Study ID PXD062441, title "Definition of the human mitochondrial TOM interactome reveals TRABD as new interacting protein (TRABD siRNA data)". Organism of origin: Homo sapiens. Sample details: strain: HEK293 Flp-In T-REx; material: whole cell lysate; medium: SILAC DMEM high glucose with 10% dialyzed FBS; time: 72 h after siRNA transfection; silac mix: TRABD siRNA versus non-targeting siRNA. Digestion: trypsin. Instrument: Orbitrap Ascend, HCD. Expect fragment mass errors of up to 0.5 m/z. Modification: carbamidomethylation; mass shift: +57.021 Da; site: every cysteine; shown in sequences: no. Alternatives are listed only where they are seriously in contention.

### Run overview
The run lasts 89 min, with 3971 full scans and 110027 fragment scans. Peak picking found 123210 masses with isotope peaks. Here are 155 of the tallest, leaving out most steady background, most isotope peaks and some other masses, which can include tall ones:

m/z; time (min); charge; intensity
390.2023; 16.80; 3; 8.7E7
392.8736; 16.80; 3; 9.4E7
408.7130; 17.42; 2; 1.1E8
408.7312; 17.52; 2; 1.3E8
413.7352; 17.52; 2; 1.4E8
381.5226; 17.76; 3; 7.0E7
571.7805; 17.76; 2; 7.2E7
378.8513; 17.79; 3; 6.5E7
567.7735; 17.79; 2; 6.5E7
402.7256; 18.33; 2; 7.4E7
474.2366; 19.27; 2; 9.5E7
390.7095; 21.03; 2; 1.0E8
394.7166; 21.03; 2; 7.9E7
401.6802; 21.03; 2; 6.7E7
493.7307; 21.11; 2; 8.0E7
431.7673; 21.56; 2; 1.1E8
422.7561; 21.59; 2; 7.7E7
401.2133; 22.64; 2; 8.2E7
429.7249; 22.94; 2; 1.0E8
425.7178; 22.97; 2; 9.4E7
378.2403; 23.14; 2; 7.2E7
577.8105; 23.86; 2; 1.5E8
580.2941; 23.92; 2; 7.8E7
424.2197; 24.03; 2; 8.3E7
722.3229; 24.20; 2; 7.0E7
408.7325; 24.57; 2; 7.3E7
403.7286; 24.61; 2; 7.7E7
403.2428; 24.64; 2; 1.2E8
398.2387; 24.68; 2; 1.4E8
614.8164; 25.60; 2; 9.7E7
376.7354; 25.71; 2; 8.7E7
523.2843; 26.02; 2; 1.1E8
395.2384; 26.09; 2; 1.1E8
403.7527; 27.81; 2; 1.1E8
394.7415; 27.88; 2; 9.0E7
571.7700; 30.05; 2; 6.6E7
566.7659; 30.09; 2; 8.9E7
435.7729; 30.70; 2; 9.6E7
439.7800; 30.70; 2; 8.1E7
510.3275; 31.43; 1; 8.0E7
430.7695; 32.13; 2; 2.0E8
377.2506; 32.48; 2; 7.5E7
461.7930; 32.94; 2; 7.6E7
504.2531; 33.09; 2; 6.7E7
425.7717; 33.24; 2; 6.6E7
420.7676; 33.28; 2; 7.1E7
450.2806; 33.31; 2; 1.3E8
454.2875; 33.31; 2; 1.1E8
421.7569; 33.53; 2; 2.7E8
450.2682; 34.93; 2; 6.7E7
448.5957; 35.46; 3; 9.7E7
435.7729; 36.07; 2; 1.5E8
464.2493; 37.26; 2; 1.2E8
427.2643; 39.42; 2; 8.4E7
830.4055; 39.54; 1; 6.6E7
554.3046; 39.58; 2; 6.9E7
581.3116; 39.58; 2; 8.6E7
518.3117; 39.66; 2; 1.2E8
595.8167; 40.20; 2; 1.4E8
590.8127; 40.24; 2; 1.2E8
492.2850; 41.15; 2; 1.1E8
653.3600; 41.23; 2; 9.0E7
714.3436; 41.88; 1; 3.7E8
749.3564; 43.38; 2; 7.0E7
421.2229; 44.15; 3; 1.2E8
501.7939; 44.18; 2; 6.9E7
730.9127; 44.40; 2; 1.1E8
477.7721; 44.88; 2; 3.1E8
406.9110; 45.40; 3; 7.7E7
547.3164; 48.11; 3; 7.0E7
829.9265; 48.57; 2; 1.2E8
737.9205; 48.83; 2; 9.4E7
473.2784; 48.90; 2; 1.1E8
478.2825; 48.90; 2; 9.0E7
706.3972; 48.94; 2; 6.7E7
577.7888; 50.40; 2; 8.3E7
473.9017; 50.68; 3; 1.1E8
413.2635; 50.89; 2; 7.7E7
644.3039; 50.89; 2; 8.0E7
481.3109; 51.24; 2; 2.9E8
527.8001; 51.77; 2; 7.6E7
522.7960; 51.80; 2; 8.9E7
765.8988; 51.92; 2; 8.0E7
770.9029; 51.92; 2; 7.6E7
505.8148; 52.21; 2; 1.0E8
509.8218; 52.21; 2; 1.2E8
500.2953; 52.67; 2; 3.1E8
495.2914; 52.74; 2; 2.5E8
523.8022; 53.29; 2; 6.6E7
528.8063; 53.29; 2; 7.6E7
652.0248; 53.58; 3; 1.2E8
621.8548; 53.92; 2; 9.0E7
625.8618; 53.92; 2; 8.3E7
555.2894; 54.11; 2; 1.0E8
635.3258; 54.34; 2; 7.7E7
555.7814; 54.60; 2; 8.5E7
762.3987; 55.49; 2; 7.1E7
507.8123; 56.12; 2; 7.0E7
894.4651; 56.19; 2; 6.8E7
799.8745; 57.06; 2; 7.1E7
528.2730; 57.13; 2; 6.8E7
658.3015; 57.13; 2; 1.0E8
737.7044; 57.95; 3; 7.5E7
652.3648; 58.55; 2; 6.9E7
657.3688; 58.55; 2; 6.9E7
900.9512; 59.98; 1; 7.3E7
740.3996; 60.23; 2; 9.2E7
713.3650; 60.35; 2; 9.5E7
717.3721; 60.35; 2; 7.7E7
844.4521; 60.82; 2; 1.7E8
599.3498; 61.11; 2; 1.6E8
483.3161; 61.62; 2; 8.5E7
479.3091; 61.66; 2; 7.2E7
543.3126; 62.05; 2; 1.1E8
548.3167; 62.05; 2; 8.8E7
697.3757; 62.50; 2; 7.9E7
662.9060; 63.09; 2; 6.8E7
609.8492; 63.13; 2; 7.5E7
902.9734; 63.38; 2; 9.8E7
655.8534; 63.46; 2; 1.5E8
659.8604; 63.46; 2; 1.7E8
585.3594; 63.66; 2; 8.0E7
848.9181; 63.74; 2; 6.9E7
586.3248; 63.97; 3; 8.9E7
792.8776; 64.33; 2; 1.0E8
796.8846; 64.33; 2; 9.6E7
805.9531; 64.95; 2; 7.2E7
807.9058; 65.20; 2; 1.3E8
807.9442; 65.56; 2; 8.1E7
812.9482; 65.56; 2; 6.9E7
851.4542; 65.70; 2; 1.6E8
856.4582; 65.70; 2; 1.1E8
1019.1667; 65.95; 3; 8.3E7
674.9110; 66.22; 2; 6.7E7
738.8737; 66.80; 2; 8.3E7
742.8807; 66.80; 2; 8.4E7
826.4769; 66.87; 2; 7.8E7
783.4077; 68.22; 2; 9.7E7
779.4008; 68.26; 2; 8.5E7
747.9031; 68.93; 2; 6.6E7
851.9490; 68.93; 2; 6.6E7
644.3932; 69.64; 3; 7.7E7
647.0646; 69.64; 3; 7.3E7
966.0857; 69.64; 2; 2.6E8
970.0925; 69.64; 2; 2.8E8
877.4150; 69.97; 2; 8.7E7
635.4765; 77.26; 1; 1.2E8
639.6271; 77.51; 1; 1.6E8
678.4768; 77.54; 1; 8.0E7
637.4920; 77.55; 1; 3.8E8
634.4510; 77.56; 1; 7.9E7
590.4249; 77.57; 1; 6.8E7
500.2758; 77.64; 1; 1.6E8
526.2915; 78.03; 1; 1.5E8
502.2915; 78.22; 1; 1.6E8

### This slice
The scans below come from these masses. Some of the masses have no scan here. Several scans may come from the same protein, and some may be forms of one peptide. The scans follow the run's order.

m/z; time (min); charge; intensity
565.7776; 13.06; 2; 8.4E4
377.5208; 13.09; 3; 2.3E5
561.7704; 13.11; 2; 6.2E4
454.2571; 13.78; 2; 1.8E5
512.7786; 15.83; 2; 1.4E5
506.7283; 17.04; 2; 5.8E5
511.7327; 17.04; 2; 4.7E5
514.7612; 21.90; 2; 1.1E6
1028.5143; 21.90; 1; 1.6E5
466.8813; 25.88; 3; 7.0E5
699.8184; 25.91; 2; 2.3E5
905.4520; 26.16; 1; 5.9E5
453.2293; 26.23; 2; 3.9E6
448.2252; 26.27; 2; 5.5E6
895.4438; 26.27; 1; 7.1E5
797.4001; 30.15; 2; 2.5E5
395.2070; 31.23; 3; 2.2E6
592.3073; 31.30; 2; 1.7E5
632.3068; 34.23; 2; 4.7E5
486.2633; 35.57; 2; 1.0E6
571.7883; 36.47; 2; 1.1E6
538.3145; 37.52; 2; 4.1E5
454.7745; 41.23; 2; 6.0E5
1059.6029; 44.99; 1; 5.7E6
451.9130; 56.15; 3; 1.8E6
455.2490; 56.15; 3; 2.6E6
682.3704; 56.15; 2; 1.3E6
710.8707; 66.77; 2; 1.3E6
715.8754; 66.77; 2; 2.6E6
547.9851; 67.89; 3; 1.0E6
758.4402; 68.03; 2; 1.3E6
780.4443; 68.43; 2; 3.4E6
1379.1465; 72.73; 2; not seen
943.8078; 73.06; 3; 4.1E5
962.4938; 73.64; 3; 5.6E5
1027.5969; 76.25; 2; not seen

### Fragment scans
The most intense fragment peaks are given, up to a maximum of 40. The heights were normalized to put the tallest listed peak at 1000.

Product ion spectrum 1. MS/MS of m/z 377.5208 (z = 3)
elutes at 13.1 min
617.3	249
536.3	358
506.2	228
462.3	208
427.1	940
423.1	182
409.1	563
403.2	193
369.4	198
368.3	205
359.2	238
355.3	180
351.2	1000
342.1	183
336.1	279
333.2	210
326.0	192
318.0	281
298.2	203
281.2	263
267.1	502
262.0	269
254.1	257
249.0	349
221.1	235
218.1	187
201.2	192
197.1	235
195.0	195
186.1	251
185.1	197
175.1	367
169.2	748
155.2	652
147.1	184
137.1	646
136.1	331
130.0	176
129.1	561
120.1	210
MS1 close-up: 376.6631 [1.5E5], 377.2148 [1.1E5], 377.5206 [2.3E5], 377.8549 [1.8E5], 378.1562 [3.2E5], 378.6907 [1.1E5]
Putative IDs: {"EHCPAGQPVK[Label:13C(6)15N(2)]": 0.99}
Identified fragments:
y(1)	155.2
y(2)	254.1
y(3)	351.2
y(5)	536.3
b(2)	267.1
b(3)	427.1
b(5)++	298.2
y(1)-H2O	137.1
y(3)-H2O	333.2
b(2)-H2O	249.0
b(3)-H2O	409.1
b(4)-H2O	506.2

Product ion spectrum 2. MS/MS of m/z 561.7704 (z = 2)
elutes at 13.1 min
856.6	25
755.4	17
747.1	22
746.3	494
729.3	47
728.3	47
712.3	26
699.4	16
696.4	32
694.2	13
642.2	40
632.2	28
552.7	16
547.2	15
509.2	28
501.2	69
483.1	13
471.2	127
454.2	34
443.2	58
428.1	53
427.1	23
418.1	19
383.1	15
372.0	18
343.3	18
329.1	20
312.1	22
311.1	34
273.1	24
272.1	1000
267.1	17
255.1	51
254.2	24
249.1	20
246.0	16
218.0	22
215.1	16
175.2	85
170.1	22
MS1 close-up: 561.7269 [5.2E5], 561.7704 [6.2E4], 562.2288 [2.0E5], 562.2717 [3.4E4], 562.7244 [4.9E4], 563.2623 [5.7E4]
Putative IDs: {"EHCPAGQPVK": 0.90}
Identified fragments:
y(4)	471.2
y(7)	696.4
y(8)	856.6
b(3)	427.1
y(4)-NH3	454.2
b(2)-H2O	249.1

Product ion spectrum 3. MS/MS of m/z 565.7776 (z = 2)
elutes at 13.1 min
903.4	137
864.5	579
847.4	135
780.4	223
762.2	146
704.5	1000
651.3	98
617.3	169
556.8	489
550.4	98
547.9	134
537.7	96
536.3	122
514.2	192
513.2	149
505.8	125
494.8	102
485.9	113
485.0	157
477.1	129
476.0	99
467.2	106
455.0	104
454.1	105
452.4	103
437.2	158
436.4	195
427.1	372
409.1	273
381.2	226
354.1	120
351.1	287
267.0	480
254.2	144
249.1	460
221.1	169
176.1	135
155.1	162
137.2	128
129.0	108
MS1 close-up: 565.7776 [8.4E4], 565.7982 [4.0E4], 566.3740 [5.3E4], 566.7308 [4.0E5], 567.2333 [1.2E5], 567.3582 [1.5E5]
The same neutral mass as scan 1, at another charge and at about the same time. The peaks in common include scan 1's b(2), b(3), y(1), y(2), y(3) and y(5).
Putative IDs: {"EHCPAGQPVK[Label:13C(6)15N(2)]": 0.99}
Identified fragments:
y(1)	155.1
y(2)	254.2
y(3)	351.1
y(5)	536.3
y(7)	704.5
y(8)	864.5
b(2)	267.0
b(3)	427.1
b(7)	780.4
y(1)-H2O	137.2
y(8)-NH3	847.4
b(2)-H2O	249.1
b(3)-H2O	409.1
b(7)-H2O	762.2
parent-H2O++	556.8

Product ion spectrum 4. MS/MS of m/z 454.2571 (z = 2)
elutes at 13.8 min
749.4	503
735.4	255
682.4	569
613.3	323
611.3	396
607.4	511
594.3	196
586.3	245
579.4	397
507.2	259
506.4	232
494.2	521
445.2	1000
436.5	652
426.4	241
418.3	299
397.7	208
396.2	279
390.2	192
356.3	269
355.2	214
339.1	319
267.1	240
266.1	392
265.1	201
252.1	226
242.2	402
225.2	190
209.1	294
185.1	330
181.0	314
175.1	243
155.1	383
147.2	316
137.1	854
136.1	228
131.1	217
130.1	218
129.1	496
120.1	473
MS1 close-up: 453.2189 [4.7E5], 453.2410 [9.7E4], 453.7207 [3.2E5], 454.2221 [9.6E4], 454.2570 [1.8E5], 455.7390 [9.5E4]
Putative IDs: {"QIISHSSK[Label:13C(6)15N(2)]": 0.80}
Identified fragments:
y(1)	155.1
y(7)++	390.2
b(3)	355.2
b(5)	579.4
y(1)-H2O	137.1
b(7)-H2O	735.4
b(2)-NH3 or y(2)-NH3	225.2
y(2) or b(2)	242.2
parent-H2O++	445.2

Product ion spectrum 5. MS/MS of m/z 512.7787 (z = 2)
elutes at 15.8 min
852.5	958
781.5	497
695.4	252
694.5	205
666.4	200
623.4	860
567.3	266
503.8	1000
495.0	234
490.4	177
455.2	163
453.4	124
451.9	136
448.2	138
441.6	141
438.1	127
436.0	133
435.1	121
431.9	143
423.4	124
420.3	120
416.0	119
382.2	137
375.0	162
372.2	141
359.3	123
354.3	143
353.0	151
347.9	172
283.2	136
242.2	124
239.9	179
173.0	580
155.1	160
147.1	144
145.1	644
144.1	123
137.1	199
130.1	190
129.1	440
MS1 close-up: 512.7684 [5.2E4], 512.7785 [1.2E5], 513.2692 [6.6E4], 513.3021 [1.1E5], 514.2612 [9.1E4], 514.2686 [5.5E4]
Putative IDs: {"TAASAPANVSK[Label:13C(6)15N(2)]": 0.99}
Identified fragments:
y(2)	242.2
y(4)	455.2
y(6)	623.4
y(7)	694.5
y(7)++	347.9
y(8)	781.5
y(9)	852.5
b(2)	173.0
y(1)-H2O	137.1
b(8)-H2O	666.4
a(2)	145.1
y(1) or b(2)-H2O	155.1
parent-H2O++	503.8

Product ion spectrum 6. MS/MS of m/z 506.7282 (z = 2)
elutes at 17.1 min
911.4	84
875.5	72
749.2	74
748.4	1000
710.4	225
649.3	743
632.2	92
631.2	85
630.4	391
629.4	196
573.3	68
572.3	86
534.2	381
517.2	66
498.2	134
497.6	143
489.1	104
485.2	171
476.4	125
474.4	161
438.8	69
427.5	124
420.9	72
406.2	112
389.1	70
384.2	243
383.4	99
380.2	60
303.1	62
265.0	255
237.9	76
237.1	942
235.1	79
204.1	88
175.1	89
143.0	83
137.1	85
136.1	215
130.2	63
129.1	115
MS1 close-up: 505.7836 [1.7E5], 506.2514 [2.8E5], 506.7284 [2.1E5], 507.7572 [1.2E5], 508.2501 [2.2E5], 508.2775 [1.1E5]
Putative IDs: {"TYVDQACR": 0.99}
Identified fragments:
y(1)	175.1
y(3)	406.2
y(4)	534.2
y(5)	649.3
y(6)	748.4
y(7)	911.4
b(2)	265.0
y(3)-NH3	389.1
y(4)-NH3	517.2
y(5)-NH3	632.2
a(2)	237.1
parent-H2O++	497.6
immonium Y	136.1
y(6) isotope	749.2

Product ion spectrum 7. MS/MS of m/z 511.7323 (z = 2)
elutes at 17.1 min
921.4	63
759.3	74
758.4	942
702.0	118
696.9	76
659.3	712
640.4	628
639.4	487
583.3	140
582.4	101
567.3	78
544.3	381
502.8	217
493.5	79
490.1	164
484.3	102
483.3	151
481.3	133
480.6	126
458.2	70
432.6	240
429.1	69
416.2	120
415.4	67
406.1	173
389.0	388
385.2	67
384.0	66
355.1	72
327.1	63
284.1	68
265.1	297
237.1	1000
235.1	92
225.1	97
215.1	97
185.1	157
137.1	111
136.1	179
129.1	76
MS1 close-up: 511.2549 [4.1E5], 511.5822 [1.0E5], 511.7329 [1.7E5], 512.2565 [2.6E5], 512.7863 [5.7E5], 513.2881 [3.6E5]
Compared with scan 6, this peptide measures about 10.01 Da heavier. Shared peaks include that scan's b(2). Moved by the same mass: that scan's y(1) to 185.1, y(3) to 416.2, y(4) to 544.3, y(5) to 659.3, y(6) to 758.4.
Putative IDs: {"TYVDQACR[Label:13C(6)15N(4)]": 0.99}
Identified fragments:
y(1)	185.1
y(3)	416.2
y(4)	544.3
y(5)	659.3
y(6)	758.4
y(7)	921.4
b(2)	265.1
y(2)-H2O	327.1
a(2)	237.1
parent-H2O++	502.8
immonium Y	136.1
y(6) isotope	759.3

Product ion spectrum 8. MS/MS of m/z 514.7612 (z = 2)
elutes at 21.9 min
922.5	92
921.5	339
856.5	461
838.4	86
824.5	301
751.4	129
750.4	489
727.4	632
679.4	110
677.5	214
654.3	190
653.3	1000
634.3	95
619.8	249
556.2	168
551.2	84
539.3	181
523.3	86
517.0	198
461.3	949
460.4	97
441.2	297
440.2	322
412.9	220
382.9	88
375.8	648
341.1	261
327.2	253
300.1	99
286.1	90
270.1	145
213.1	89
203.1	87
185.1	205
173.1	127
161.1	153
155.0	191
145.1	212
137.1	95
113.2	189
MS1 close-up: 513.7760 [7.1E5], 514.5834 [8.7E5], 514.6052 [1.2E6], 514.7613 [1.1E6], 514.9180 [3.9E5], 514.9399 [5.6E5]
Putative IDs: {"ATEGMVVADK[Label:13C(6)15N(2)]": 0.99}
Identified fragments:
y(2)	270.1
y(4)	440.2
y(5)	539.3
y(7)	727.4
y(8)	856.5
b(2)	173.1
y(1)-H2O	137.1
y(6)-NH3	653.3
y(8)-H2O	838.4
a(2)	145.1
b(2)-H2O or y(1)	155.0
y(3) or b(4)-H2O	341.1
y(6)-NH3 isotope	654.3

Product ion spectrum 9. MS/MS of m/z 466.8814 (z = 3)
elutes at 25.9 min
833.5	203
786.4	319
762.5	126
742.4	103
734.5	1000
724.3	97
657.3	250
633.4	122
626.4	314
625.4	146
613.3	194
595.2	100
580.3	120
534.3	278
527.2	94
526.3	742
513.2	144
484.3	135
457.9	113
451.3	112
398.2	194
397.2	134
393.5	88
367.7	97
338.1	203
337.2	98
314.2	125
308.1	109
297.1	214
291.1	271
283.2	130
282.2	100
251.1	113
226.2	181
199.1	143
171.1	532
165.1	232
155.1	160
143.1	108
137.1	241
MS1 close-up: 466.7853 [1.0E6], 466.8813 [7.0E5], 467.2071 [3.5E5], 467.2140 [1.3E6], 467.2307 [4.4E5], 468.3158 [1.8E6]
Putative IDs: {"FR[Label:13C(6)15N(4)]PDMEEEEAK[Label:13C(6)15N(2)]": 0.99}
Identified fragments:
y(1)	155.1
y(2)	226.2
y(4)	484.3
y(5)	613.3
y(6)	742.4
y(10)++	626.4
b(2)	314.2
b(4)	526.3
b(5)	657.3
b(6)	786.4
b(6)++	393.5
y(3)-H2O	337.2
y(3)-NH3	338.1
y(5)-H2O	595.2
y(6)-H2O	724.3
b(2)-NH3	297.1
b(4) isotope	527.2

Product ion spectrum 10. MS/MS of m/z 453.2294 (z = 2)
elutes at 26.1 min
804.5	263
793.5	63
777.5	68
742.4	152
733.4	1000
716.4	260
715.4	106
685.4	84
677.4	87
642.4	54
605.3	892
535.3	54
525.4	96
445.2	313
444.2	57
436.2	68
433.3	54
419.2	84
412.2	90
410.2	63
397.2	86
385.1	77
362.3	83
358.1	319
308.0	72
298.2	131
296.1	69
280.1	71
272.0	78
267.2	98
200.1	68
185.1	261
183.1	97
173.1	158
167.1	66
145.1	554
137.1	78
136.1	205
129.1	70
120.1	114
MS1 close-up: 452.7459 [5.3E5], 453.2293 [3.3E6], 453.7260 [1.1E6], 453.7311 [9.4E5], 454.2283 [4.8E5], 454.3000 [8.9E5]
Putative IDs: {"TAQCFLR[Label:13C(6)15N(4)]": 0.99}
Identified fragments:
y(1)	185.1
y(2)	298.2
y(3)	445.2
y(4)	605.3
y(5)	733.4
y(6)	804.5
b(2)	173.1
y(1)-H2O	167.1
y(5)-H2O	715.4
y(5)-NH3	716.4
a(2)	145.1
immonium F	120.1

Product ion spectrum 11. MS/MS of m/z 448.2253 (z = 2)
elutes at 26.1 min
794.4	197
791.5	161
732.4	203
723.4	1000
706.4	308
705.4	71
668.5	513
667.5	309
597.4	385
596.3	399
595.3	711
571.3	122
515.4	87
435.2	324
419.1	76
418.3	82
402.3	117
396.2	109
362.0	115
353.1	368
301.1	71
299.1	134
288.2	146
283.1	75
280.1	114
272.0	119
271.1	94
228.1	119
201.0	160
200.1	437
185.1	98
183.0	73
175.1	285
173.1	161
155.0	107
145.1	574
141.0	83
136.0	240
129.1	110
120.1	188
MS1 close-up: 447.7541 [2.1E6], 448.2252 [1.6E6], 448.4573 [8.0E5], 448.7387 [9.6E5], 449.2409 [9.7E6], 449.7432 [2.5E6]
Against scan 10, the neutral mass is about 10.01 Da lighter. The peaks in common include that scan's b(2). Moved by the same mass: scan 10's y(1) to 175.1, y(2) to 288.2, y(3) to 435.2, y(4) to 595.3, y(5) to 723.4.
Putative IDs: {"TAQCFLR": 0.99}
Identified fragments:
y(1)	175.1
y(2)	288.2
y(3)	435.2
y(4)	595.3
y(5)	723.4
y(6)	794.4
b(2)	173.1
b(3)	301.1
y(2)-NH3	271.1
y(3)-NH3	418.3
y(5)-H2O	705.4
b(2)-H2O	155.0
b(3)-H2O	283.1
a(2)	145.1
immonium F	120.1

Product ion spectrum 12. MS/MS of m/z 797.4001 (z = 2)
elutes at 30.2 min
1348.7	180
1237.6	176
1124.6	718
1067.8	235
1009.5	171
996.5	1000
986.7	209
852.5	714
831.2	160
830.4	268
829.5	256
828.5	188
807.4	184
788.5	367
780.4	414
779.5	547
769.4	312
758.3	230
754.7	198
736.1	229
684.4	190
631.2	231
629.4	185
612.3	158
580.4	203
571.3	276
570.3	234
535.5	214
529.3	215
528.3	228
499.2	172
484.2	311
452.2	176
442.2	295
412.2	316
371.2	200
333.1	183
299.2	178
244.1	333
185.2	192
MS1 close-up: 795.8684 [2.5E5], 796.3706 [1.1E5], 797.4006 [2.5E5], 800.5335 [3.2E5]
Putative IDs: {"AGGGGGLGAGSPALSGGQGR[Label:13C(6)15N(4)]": 0.90}
Identified fragments:
y(1)	185.2
y(5)	484.2
y(6)	571.3
y(7)	684.4
y(9)	852.5
y(11)	996.5
y(12)	1067.8
y(13)	1124.6
y(14)	1237.6
b(7)-H2O	452.2
b(9)-H2O	580.4
a(9)	570.3
y(11)++ or a(8)	499.2
parent-H2O++	788.5

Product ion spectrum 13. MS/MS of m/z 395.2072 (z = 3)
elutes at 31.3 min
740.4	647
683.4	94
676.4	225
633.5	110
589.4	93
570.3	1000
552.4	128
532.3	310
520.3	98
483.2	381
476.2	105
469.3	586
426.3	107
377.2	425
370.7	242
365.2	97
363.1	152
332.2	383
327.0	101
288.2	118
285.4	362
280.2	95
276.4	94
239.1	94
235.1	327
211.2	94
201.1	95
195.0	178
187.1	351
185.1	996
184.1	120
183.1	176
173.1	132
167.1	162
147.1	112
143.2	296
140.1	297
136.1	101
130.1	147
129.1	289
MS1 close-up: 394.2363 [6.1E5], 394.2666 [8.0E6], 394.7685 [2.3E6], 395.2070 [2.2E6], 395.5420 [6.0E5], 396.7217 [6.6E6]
Putative IDs: {"QTDVGITHFR[Label:13C(6)15N(4)]": 0.99}
Identified fragments:
y(1)	185.1
y(2)	332.2
y(3)	469.3
y(3)++	235.1
y(4)	570.3
y(5)	683.4
y(6)	740.4
y(6)++	370.7
b(3)-H2O	327.0
b(5)-H2O	483.2

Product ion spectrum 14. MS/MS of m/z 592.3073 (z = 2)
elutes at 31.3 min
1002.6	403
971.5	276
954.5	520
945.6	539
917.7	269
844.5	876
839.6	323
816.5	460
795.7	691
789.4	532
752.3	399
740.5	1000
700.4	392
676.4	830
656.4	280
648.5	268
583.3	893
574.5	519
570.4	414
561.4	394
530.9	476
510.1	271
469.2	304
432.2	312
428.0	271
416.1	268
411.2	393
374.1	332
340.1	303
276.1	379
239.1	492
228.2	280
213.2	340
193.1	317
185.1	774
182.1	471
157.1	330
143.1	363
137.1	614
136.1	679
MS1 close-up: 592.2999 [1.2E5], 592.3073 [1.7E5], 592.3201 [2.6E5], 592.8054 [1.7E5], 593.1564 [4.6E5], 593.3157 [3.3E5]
Same neutral mass as scan 13, in a different charge state and at about the same time. Shared peaks include that scan's y(1), y(3), y(4) and y(6).
Putative IDs: {"QTDVGITHFR[Label:13C(6)15N(4)]": 0.99}
Identified fragments:
y(1)	185.1
y(3)	469.2
y(4)	570.4
y(6)	740.5
y(7)	839.6
y(8)	954.5
b(2)-NH3	213.2
a(4)	416.1
a(9)	971.5
parent-H2O++	583.3

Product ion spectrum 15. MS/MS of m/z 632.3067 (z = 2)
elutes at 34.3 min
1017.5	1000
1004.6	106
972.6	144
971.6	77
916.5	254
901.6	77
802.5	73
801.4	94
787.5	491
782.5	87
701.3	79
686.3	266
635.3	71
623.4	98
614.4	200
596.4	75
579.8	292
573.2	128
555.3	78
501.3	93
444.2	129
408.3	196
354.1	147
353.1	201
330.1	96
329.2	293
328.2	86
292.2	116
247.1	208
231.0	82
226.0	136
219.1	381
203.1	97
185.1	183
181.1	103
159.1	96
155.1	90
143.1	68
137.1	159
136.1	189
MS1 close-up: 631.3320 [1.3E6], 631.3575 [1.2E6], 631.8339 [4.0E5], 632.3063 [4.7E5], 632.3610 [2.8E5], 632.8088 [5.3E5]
Putative IDs: {"FVTETLEDGSR[Label:13C(6)15N(4)]": 0.99}
Identified fragments:
y(1)	185.1
y(3)	329.2
y(4)	444.2
y(5)	573.2
y(6)	686.3
y(7)	787.5
y(8)	916.5
y(9)	1017.5
b(2)	247.1
y(5)-H2O	555.3
a(2)	219.1
parent-H2O++	623.4

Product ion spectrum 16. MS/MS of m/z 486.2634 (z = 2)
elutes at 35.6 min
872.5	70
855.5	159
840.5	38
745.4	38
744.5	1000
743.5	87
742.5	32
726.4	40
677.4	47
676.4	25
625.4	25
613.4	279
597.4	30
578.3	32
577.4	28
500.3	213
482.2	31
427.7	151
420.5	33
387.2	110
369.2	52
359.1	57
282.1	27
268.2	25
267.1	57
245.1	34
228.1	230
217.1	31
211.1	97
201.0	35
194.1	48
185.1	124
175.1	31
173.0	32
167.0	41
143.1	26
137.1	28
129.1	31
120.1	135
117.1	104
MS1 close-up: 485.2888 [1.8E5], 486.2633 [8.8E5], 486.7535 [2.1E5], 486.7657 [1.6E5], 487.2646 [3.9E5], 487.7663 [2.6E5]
Putative IDs: {"VQMLLSDR[Label:13C(6)15N(4)]": 0.99}
Identified fragments:
y(1)	185.1
y(3)	387.2
y(4)	500.3
y(5)	613.4
y(6)	744.5
y(7)	872.5
b(2)	228.1
b(3)	359.1
y(1)-H2O	167.0
y(2)-H2O	282.1
y(3)-H2O	369.2
y(4)-H2O	482.2
y(6)-H2O	726.4
y(7)-NH3	855.5
y(7)-H2O++	427.7
b(2)-NH3	211.1
y(6) isotope	745.4

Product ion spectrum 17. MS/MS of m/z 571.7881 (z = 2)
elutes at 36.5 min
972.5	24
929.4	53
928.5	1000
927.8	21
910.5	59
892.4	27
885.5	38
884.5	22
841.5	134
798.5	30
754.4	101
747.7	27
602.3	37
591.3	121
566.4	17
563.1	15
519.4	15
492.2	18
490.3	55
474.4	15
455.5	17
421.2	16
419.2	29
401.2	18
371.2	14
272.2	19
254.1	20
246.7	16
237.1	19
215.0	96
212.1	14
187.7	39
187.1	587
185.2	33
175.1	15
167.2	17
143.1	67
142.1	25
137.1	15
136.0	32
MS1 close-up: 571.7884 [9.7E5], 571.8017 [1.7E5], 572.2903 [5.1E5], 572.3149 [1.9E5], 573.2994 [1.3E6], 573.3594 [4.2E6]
Putative IDs: {"TISSYTAFSR[Label:13C(6)15N(4)]": 0.99}
Identified fragments:
y(1)	185.2
y(2)	272.2
y(3)	419.2
y(4)	490.3
y(5)	591.3
y(6)	754.4
y(7)	841.5
y(8)	928.5
b(2)	215.0
y(8)-H2O	910.5
b(4)-H2O	371.2
a(2)	187.1
immonium Y	136.0
y(8) isotope	929.4

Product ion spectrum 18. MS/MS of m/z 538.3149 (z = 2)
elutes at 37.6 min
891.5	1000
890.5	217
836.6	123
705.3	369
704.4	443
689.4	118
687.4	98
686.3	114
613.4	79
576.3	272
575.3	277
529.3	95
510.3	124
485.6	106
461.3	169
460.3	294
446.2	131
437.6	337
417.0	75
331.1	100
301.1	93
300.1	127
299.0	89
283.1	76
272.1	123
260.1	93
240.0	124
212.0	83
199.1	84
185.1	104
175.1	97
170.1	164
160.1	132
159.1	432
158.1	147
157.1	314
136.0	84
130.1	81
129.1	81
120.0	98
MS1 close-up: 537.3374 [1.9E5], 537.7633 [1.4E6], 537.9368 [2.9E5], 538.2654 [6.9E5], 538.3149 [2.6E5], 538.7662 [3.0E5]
Putative IDs: no confident match

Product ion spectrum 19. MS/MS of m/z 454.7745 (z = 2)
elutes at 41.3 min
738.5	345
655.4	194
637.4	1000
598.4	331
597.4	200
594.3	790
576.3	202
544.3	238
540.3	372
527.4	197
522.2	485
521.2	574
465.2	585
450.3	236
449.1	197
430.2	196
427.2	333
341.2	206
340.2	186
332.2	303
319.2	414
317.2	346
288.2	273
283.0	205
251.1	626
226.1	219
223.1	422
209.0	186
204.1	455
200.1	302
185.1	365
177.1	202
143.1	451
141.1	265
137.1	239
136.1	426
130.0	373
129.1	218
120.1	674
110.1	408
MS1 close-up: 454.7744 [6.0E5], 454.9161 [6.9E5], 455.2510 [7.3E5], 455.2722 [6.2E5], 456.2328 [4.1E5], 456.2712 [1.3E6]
Putative IDs: {"GITPLLER[Label:13C(6)15N(4)]": 0.99}
Identified fragments:
y(1)	185.1
y(3)	427.2
y(4)	540.3
y(5)	637.4
y(5)++	319.2
y(6)	738.5
a(2)	143.1
a(4)	341.2

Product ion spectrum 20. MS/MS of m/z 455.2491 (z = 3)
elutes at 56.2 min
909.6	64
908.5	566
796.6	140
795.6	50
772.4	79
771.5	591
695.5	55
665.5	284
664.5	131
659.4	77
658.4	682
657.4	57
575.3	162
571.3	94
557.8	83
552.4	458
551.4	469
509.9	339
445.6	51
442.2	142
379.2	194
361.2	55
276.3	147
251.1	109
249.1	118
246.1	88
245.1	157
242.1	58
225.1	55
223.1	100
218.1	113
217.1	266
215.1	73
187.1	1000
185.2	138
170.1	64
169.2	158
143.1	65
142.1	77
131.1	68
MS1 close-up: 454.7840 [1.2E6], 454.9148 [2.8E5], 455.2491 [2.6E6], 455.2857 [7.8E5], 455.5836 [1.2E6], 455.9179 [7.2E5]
Putative IDs: {"TILQHLSEAWR[Label:13C(6)15N(4)]": 0.99}
Identified fragments:
y(1)	185.2
y(3)	442.2
y(4)	571.3
y(5)	658.4
y(6)	771.5
y(7)	908.5
b(2)	215.1
y(8)-H2O++	509.9
a(2)	187.1
y(9)++ or b(5)-H2O	575.3
y(5) isotope	659.4
y(6) isotope	772.4
y(7) isotope	909.6

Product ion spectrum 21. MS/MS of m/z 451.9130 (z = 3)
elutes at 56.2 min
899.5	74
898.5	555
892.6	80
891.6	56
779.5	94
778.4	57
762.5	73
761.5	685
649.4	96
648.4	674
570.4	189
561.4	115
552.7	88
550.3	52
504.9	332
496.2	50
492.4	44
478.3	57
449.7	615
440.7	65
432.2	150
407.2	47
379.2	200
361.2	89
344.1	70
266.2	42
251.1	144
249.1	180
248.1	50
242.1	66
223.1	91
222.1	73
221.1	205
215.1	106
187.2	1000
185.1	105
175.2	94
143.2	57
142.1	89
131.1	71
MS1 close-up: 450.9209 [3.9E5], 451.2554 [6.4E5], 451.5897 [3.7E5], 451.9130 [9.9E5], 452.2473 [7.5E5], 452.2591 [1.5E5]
Compared with scan 20, the neutral mass is about 10.01 Da lighter. Recurring here: that scan's b(2). Shifted by that mass: scan 20's y(1) to 175.2, y(3) to 432.2, y(4) to 561.4, y(5) to 648.4, y(6) to 761.5.
Putative IDs: {"TILQHLSEAWR": 0.99}
Identified fragments:
y(1)	175.2
y(2)	361.2
y(3)	432.2
y(4)	561.4
y(5)	648.4
y(6)	761.5
y(7)	898.5
y(7)++	449.7
y(9)++	570.4
b(2)	215.1
y(2)-NH3	344.1
y(7)-H2O++	440.7
y(8)-H2O++	504.9
a(2)	187.2
y(5) isotope	649.4
y(6) isotope	762.5
y(7) isotope	899.5

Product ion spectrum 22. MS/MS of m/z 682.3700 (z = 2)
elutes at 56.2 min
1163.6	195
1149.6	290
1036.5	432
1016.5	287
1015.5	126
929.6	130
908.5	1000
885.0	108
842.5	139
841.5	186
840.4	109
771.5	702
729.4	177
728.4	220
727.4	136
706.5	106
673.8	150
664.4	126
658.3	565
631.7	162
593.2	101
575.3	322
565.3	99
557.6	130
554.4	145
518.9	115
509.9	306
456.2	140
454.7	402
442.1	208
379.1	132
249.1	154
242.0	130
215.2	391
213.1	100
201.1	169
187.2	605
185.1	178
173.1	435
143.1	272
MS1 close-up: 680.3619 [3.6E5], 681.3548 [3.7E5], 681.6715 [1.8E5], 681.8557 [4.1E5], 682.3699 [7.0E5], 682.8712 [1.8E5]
The same neutral mass as scan 20, at another charge and at about the same time. Recurring here: scan 20's b(2), y(1), y(3), y(5), y(6) and y(7).
Putative IDs: {"TILQHLSEAWR[Label:13C(6)15N(4)]": 0.99}
Identified fragments:
y(1)	185.1
y(3)	442.1
y(5)	658.3
y(6)	771.5
y(7)	908.5
y(7)++	454.7
y(8)	1036.5
y(8)++	518.9
y(9)	1149.6
b(2)	215.2
b(4)	456.2
b(5)	593.2
b(6)	706.5
y(8)-H2O++	509.9
a(2)	187.2
a(5)	565.3
y(9)++ or b(5)-H2O	575.3

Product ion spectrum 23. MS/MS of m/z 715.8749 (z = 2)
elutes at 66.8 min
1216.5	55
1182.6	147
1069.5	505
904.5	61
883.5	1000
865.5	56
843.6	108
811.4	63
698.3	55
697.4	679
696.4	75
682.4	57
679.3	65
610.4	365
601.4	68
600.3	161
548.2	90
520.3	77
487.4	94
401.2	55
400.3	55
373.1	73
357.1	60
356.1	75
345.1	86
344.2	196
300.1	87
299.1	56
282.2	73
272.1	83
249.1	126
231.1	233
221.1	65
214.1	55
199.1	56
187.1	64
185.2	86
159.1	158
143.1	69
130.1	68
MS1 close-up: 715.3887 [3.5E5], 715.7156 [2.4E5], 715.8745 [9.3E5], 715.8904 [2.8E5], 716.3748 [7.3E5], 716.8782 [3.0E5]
Putative IDs: {"FTLWWSPTINR[Label:13C(6)15N(4)]": 0.99}
Identified fragments:
y(1)	185.2
y(2)	299.1
y(5)	610.4
y(6)	697.4
y(7)	883.5
y(8)	1069.5
y(9)	1182.6
b(2)	249.1
b(4)	548.2
y(2)-NH3	282.2
y(6)-H2O	679.3
y(7)-H2O	865.5
b(2)-H2O	231.1
b(3)-H2O	344.2
a(2)	221.1
a(4)	520.3
immonium W	159.1
y(6) isotope	698.3

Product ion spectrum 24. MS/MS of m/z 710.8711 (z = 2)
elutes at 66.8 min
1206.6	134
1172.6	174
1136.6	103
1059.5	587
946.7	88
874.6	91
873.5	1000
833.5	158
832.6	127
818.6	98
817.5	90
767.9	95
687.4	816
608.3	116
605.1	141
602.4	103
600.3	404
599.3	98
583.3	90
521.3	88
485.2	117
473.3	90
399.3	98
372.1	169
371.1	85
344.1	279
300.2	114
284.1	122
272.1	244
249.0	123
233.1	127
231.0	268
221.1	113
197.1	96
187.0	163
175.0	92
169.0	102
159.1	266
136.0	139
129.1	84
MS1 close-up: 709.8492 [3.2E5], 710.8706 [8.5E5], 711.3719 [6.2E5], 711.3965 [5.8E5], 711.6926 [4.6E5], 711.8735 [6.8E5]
Compared with scan 23, the neutral mass is about 10.01 Da lighter. Recurring here: scan 23's b(2). Moved by the same mass: that scan's y(1) to 175.0, y(5) to 600.3, y(6) to 687.4, y(7) to 873.5, y(8) to 1059.5.
Putative IDs: {"FTLWWSPTINR": 0.99}
Identified fragments:
y(1)	175.0
y(5)	600.3
y(6)	687.4
y(7)	873.5
y(8)	1059.5
y(9)	1172.6
b(2)	249.0
y(2)-NH3	272.1
y(4)-H2O	485.2
y(5)-NH3	583.3
y(8)-H2O++	521.3
b(2)-H2O	231.0
b(3)-H2O	344.1
a(2)	221.1
immonium W	159.1
y(7) isotope	874.6

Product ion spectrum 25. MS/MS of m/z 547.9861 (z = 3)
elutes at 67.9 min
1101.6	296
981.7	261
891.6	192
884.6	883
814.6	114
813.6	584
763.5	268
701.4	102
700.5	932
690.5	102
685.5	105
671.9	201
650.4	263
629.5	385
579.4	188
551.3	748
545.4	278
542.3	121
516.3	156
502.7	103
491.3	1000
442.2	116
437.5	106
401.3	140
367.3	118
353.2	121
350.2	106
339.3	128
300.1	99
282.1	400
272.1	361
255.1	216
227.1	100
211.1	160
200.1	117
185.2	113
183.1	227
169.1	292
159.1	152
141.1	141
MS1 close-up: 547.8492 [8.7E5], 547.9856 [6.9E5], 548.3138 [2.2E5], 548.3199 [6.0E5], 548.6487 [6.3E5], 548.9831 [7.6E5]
Putative IDs: {"WLAGLPLQLAHLGSR[Label:13C(6)15N(4)]": 0.99}
Identified fragments:
y(1)	185.2
y(2)	272.1
y(4)	442.2
y(5)	579.4
y(6)	650.4
y(7)	763.5
y(8)	891.6
y(9)++	502.7
y(10)	1101.6
y(10)++	551.3
y(13)++	671.9
b(2)	300.1
y(8)-H2O++	437.5
b(3)-H2O	353.2
b(7)-H2O++	367.3
y(2)-NH3 or y(7)+++	255.1
immonium W	159.1

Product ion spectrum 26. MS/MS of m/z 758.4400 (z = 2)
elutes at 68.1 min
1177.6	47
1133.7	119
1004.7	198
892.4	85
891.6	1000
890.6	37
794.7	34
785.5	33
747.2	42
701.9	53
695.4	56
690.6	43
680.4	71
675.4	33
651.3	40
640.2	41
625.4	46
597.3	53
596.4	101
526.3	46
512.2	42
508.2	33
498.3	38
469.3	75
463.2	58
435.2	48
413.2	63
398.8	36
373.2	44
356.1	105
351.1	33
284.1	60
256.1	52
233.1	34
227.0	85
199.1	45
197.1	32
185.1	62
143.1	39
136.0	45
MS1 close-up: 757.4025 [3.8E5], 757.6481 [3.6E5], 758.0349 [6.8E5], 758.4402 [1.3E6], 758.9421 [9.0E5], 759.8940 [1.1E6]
Putative IDs: {"VGPEELPVVGQLLR[Label:13C(6)15N(4)]": 0.99}
Identified fragments:
y(1)	185.1
y(5)	596.4
y(6)	695.4
y(8)	891.6
y(9)	1004.7
y(10)	1133.7
y(12)++	680.4
b(5)	512.2
b(6)	625.4
y(8) isotope	892.4

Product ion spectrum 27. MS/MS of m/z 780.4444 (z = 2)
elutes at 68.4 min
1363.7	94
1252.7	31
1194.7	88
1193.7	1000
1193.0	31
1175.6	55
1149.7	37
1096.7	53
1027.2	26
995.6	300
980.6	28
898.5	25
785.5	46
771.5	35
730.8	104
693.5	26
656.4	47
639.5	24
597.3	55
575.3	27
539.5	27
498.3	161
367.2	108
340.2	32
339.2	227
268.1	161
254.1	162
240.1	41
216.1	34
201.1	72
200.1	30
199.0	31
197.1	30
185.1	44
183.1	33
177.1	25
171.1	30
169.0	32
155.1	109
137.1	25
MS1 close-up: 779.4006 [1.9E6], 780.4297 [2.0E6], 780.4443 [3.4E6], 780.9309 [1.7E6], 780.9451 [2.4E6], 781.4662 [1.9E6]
Putative IDs: {"VPGLPTPIENMILR[Label:13C(6)15N(4)]": 0.99}
Identified fragments:
y(1)	185.1
y(5)	656.4
y(6)	785.5
y(7)	898.5
y(8)	995.6
y(8)++	498.3
y(9)	1096.7
y(10)	1193.7
y(10)++	597.3
y(12)	1363.7
y(13)++	730.8
b(2)	197.1
b(3)	254.1
b(4)	367.2
b(11)	1149.7
y(5)-NH3	639.5
y(10)-H2O	1175.6
a(2)	169.0
a(4)	339.2
parent-H2O++	771.5
y(10) isotope	1194.7

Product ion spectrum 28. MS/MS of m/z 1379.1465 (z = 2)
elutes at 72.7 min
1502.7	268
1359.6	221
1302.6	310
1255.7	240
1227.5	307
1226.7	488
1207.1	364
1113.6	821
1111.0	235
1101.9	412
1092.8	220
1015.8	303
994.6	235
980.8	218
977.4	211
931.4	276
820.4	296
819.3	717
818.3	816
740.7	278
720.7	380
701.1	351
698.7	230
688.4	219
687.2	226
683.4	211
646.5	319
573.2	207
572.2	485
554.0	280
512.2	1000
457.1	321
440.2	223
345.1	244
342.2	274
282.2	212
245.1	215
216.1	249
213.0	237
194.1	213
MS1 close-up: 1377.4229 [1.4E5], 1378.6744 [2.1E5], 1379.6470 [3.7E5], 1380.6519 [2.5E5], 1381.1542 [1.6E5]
Putative IDs: {"SQEPLPDDDEEFELPEFVEPFLK[Label:13C(6)15N(2)]": 0.90}
Identified fragments:
y(4)	512.2
y(6)	740.7
y(9)	1113.6
y(10)	1226.7
y(12)	1502.7
y(18)++	1101.9
y(20)++	1207.1
b(2)	216.1
b(3)	345.1
b(11)	1255.7
y(10) isotope	1227.5

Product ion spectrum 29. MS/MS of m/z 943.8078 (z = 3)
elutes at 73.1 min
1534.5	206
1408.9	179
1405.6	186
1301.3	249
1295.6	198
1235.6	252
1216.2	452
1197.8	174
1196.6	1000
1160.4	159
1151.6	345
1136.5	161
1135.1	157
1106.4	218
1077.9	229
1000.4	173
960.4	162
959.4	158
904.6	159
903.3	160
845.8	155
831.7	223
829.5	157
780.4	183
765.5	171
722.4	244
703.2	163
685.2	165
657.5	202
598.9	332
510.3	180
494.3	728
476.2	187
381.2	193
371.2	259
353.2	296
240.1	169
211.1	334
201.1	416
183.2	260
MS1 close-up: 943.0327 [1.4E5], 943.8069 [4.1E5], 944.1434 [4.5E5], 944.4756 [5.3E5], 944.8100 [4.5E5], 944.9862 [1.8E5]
Putative IDs: {"EVGIEFMDLYSHLVPVYDVEPLEK[Label:13C(6)15N(2)]": 0.90}
Identified fragments:
y(4)	494.3
y(6)	722.4
y(8)	1000.4
y(10)	1196.6
y(10)++	598.9
y(11)	1295.6
y(12)	1408.9
y(18)++	1077.9
y(19)++	1151.6
y(20)++	1216.2
y(22)++	1301.3
b(2)-H2O	211.1
b(4)-H2O	381.2
b(8)-H2O	903.3
a(2)	201.1
a(4)	371.2
y(10) isotope	1197.8

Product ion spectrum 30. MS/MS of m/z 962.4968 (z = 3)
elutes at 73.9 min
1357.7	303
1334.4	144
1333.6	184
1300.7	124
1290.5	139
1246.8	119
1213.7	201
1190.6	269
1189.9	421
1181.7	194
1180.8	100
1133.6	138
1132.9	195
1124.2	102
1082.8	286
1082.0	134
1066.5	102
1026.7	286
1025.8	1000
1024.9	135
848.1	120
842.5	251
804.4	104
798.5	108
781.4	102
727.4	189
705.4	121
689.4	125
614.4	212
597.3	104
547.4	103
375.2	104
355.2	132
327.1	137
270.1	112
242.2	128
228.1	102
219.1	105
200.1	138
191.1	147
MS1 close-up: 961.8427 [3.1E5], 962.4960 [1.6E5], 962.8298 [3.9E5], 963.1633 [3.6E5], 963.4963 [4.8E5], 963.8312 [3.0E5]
Putative IDs: {"NLVSEAIAAGIFNDLGSGSNIDLCVISK[Label:13C(6)15N(2)]": 0.90}
Identified fragments:
y(2)	242.2
y(3)	355.2
y(5)	614.4
y(7)	842.5
y(11)	1213.7
y(13)	1357.7
b(2)	228.1
b(3)	327.1
b(8)	798.5
b(8)-NH3	781.4
a(2)	200.1
b(6)-NH3 or y(5)-NH3	597.3
y(6) or b(7)	727.4
y(12) or b(13)	1300.7

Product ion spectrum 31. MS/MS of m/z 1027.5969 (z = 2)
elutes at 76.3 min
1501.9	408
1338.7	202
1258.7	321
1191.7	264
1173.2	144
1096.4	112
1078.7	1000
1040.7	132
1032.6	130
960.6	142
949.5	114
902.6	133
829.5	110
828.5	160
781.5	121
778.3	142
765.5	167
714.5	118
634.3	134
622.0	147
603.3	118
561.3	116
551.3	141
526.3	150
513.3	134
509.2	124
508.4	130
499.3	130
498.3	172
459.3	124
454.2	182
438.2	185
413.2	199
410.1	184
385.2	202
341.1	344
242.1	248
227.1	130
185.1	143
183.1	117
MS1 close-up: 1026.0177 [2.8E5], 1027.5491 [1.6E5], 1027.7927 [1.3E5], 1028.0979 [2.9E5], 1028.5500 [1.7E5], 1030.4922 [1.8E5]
Putative IDs: {"LVQLVYFLPSLPADLLSR[Label:13C(6)15N(4)]": 0.99}
Identified fragments:
y(3)	385.2
y(4)	498.3
y(7)	781.5
y(10)	1078.7
y(11)	1191.7
y(12)	1338.7
y(13)	1501.9
b(3)	341.1
b(4)	454.2
y(1) or a(2)	185.1

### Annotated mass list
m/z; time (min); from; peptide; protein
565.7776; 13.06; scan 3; EHCPAGQPVK[Label:13C(6)15N(2)]; PRPF8
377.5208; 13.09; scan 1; EHCPAGQPVK[Label:13C(6)15N(2)]; PRPF8
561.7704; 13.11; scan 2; EHCPAGQPVK; PRPF8
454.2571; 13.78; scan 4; QIISHSSK[Label:13C(6)15N(2)] (uncertain); RAB3GAP1, if the peptide is right
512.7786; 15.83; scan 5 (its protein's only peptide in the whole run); TAASAPANVSK[Label:13C(6)15N(2)]; REPS1 (rests on one peptide)
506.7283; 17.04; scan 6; TYVDQACR; NXT2 (or a close relative)
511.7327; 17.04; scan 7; TYVDQACR[Label:13C(6)15N(4)]; NXT2 (or a close relative)
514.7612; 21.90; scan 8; ATEGMVVADK[Label:13C(6)15N(2)]; PSMB7
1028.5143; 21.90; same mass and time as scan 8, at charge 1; ATEGMVVADK[Label:13C(6)15N(2)]; PSMB7
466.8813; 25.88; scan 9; FR[Label:13C(6)15N(4)]PDMEEEEAK[Label:13C(6)15N(2)]; PSMB7
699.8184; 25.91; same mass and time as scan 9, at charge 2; FR[Label:13C(6)15N(4)]PDMEEEEAK[Label:13C(6)15N(2)]; PSMB7
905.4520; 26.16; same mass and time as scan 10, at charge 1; TAQCFLR[Label:13C(6)15N(4)]; PRPF8
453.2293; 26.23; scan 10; TAQCFLR[Label:13C(6)15N(4)]; PRPF8
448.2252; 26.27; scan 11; TAQCFLR; PRPF8
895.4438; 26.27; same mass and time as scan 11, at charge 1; TAQCFLR; PRPF8
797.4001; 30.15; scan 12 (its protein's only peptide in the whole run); AGGGGGLGAGSPALSGGQGR[Label:13C(6)15N(4)]; RAB12 (rests on one peptide)
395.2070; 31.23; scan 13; QTDVGITHFR[Label:13C(6)15N(4)]; PRPF8
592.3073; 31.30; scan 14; QTDVGITHFR[Label:13C(6)15N(4)]; PRPF8
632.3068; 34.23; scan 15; FVTETLEDGSR[Label:13C(6)15N(4)]; TEX10
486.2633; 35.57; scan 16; VQMLLSDR[Label:13C(6)15N(4)]; PRPF8
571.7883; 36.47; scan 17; TISSYTAFSR[Label:13C(6)15N(4)]; PRPF8
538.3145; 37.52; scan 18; unknown; -
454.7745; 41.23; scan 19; GITPLLER[Label:13C(6)15N(4)]; PRPF8
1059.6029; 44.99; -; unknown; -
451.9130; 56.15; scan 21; TILQHLSEAWR; PRPF8
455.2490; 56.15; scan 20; TILQHLSEAWR[Label:13C(6)15N(4)]; PRPF8
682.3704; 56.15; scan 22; TILQHLSEAWR[Label:13C(6)15N(4)]; PRPF8
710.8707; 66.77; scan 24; FTLWWSPTINR; PRPF8
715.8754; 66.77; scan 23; FTLWWSPTINR[Label:13C(6)15N(4)]; PRPF8
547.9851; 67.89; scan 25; WLAGLPLQLAHLGSR[Label:13C(6)15N(4)]; TEX10
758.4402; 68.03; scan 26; VGPEELPVVGQLLR[Label:13C(6)15N(4)]; TEX10
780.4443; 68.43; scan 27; VPGLPTPIENMILR[Label:13C(6)15N(4)]; PRPF8
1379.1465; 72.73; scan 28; SQEPLPDDDEEFELPEFVEPFLK[Label:13C(6)15N(2)]; PRPF8
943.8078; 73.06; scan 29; EVGIEFMDLYSHLVPVYDVEPLEK[Label:13C(6)15N(2)]; PRPF8
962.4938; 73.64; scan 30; NLVSEAIAAGIFNDLGSGSNIDLCVISK[Label:13C(6)15N(2)]; PSMB7
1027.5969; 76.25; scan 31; LVQLVYFLPSLPADLLSR[Label:13C(6)15N(4)]; TEX10

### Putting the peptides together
- Scans 1, 2, 3, 10, 11, 13, 14, 16, 17, 19, 20, 21, 22, 23, 24, 27, 28 and 29: 11 peptides of Pre-mRNA-processing-splicing factor 8 (PRPF8, Q6P2Q9). These scans cover residues 367-389, 433-442, 643-650, 708-718, 728-741, 893-916, 1225-1231, 1345-1354, 1534-1544, 1926-1935 and 2259-2266 of its 2335 residues.
- Scans 8, 9 and 30: 3 peptides of Proteasome subunit beta type-7 (PSMB7, Q99436). These scans cover residues 63-72 and 185-223 of its 277 residues.
- Scans 15, 25, 26 and 31: 4 peptides of Testis-expressed protein 10 (TEX10, Q9NXF1). These scans cover residues 463-473, 551-565, 618-635 and 852-865 of its 929 residues.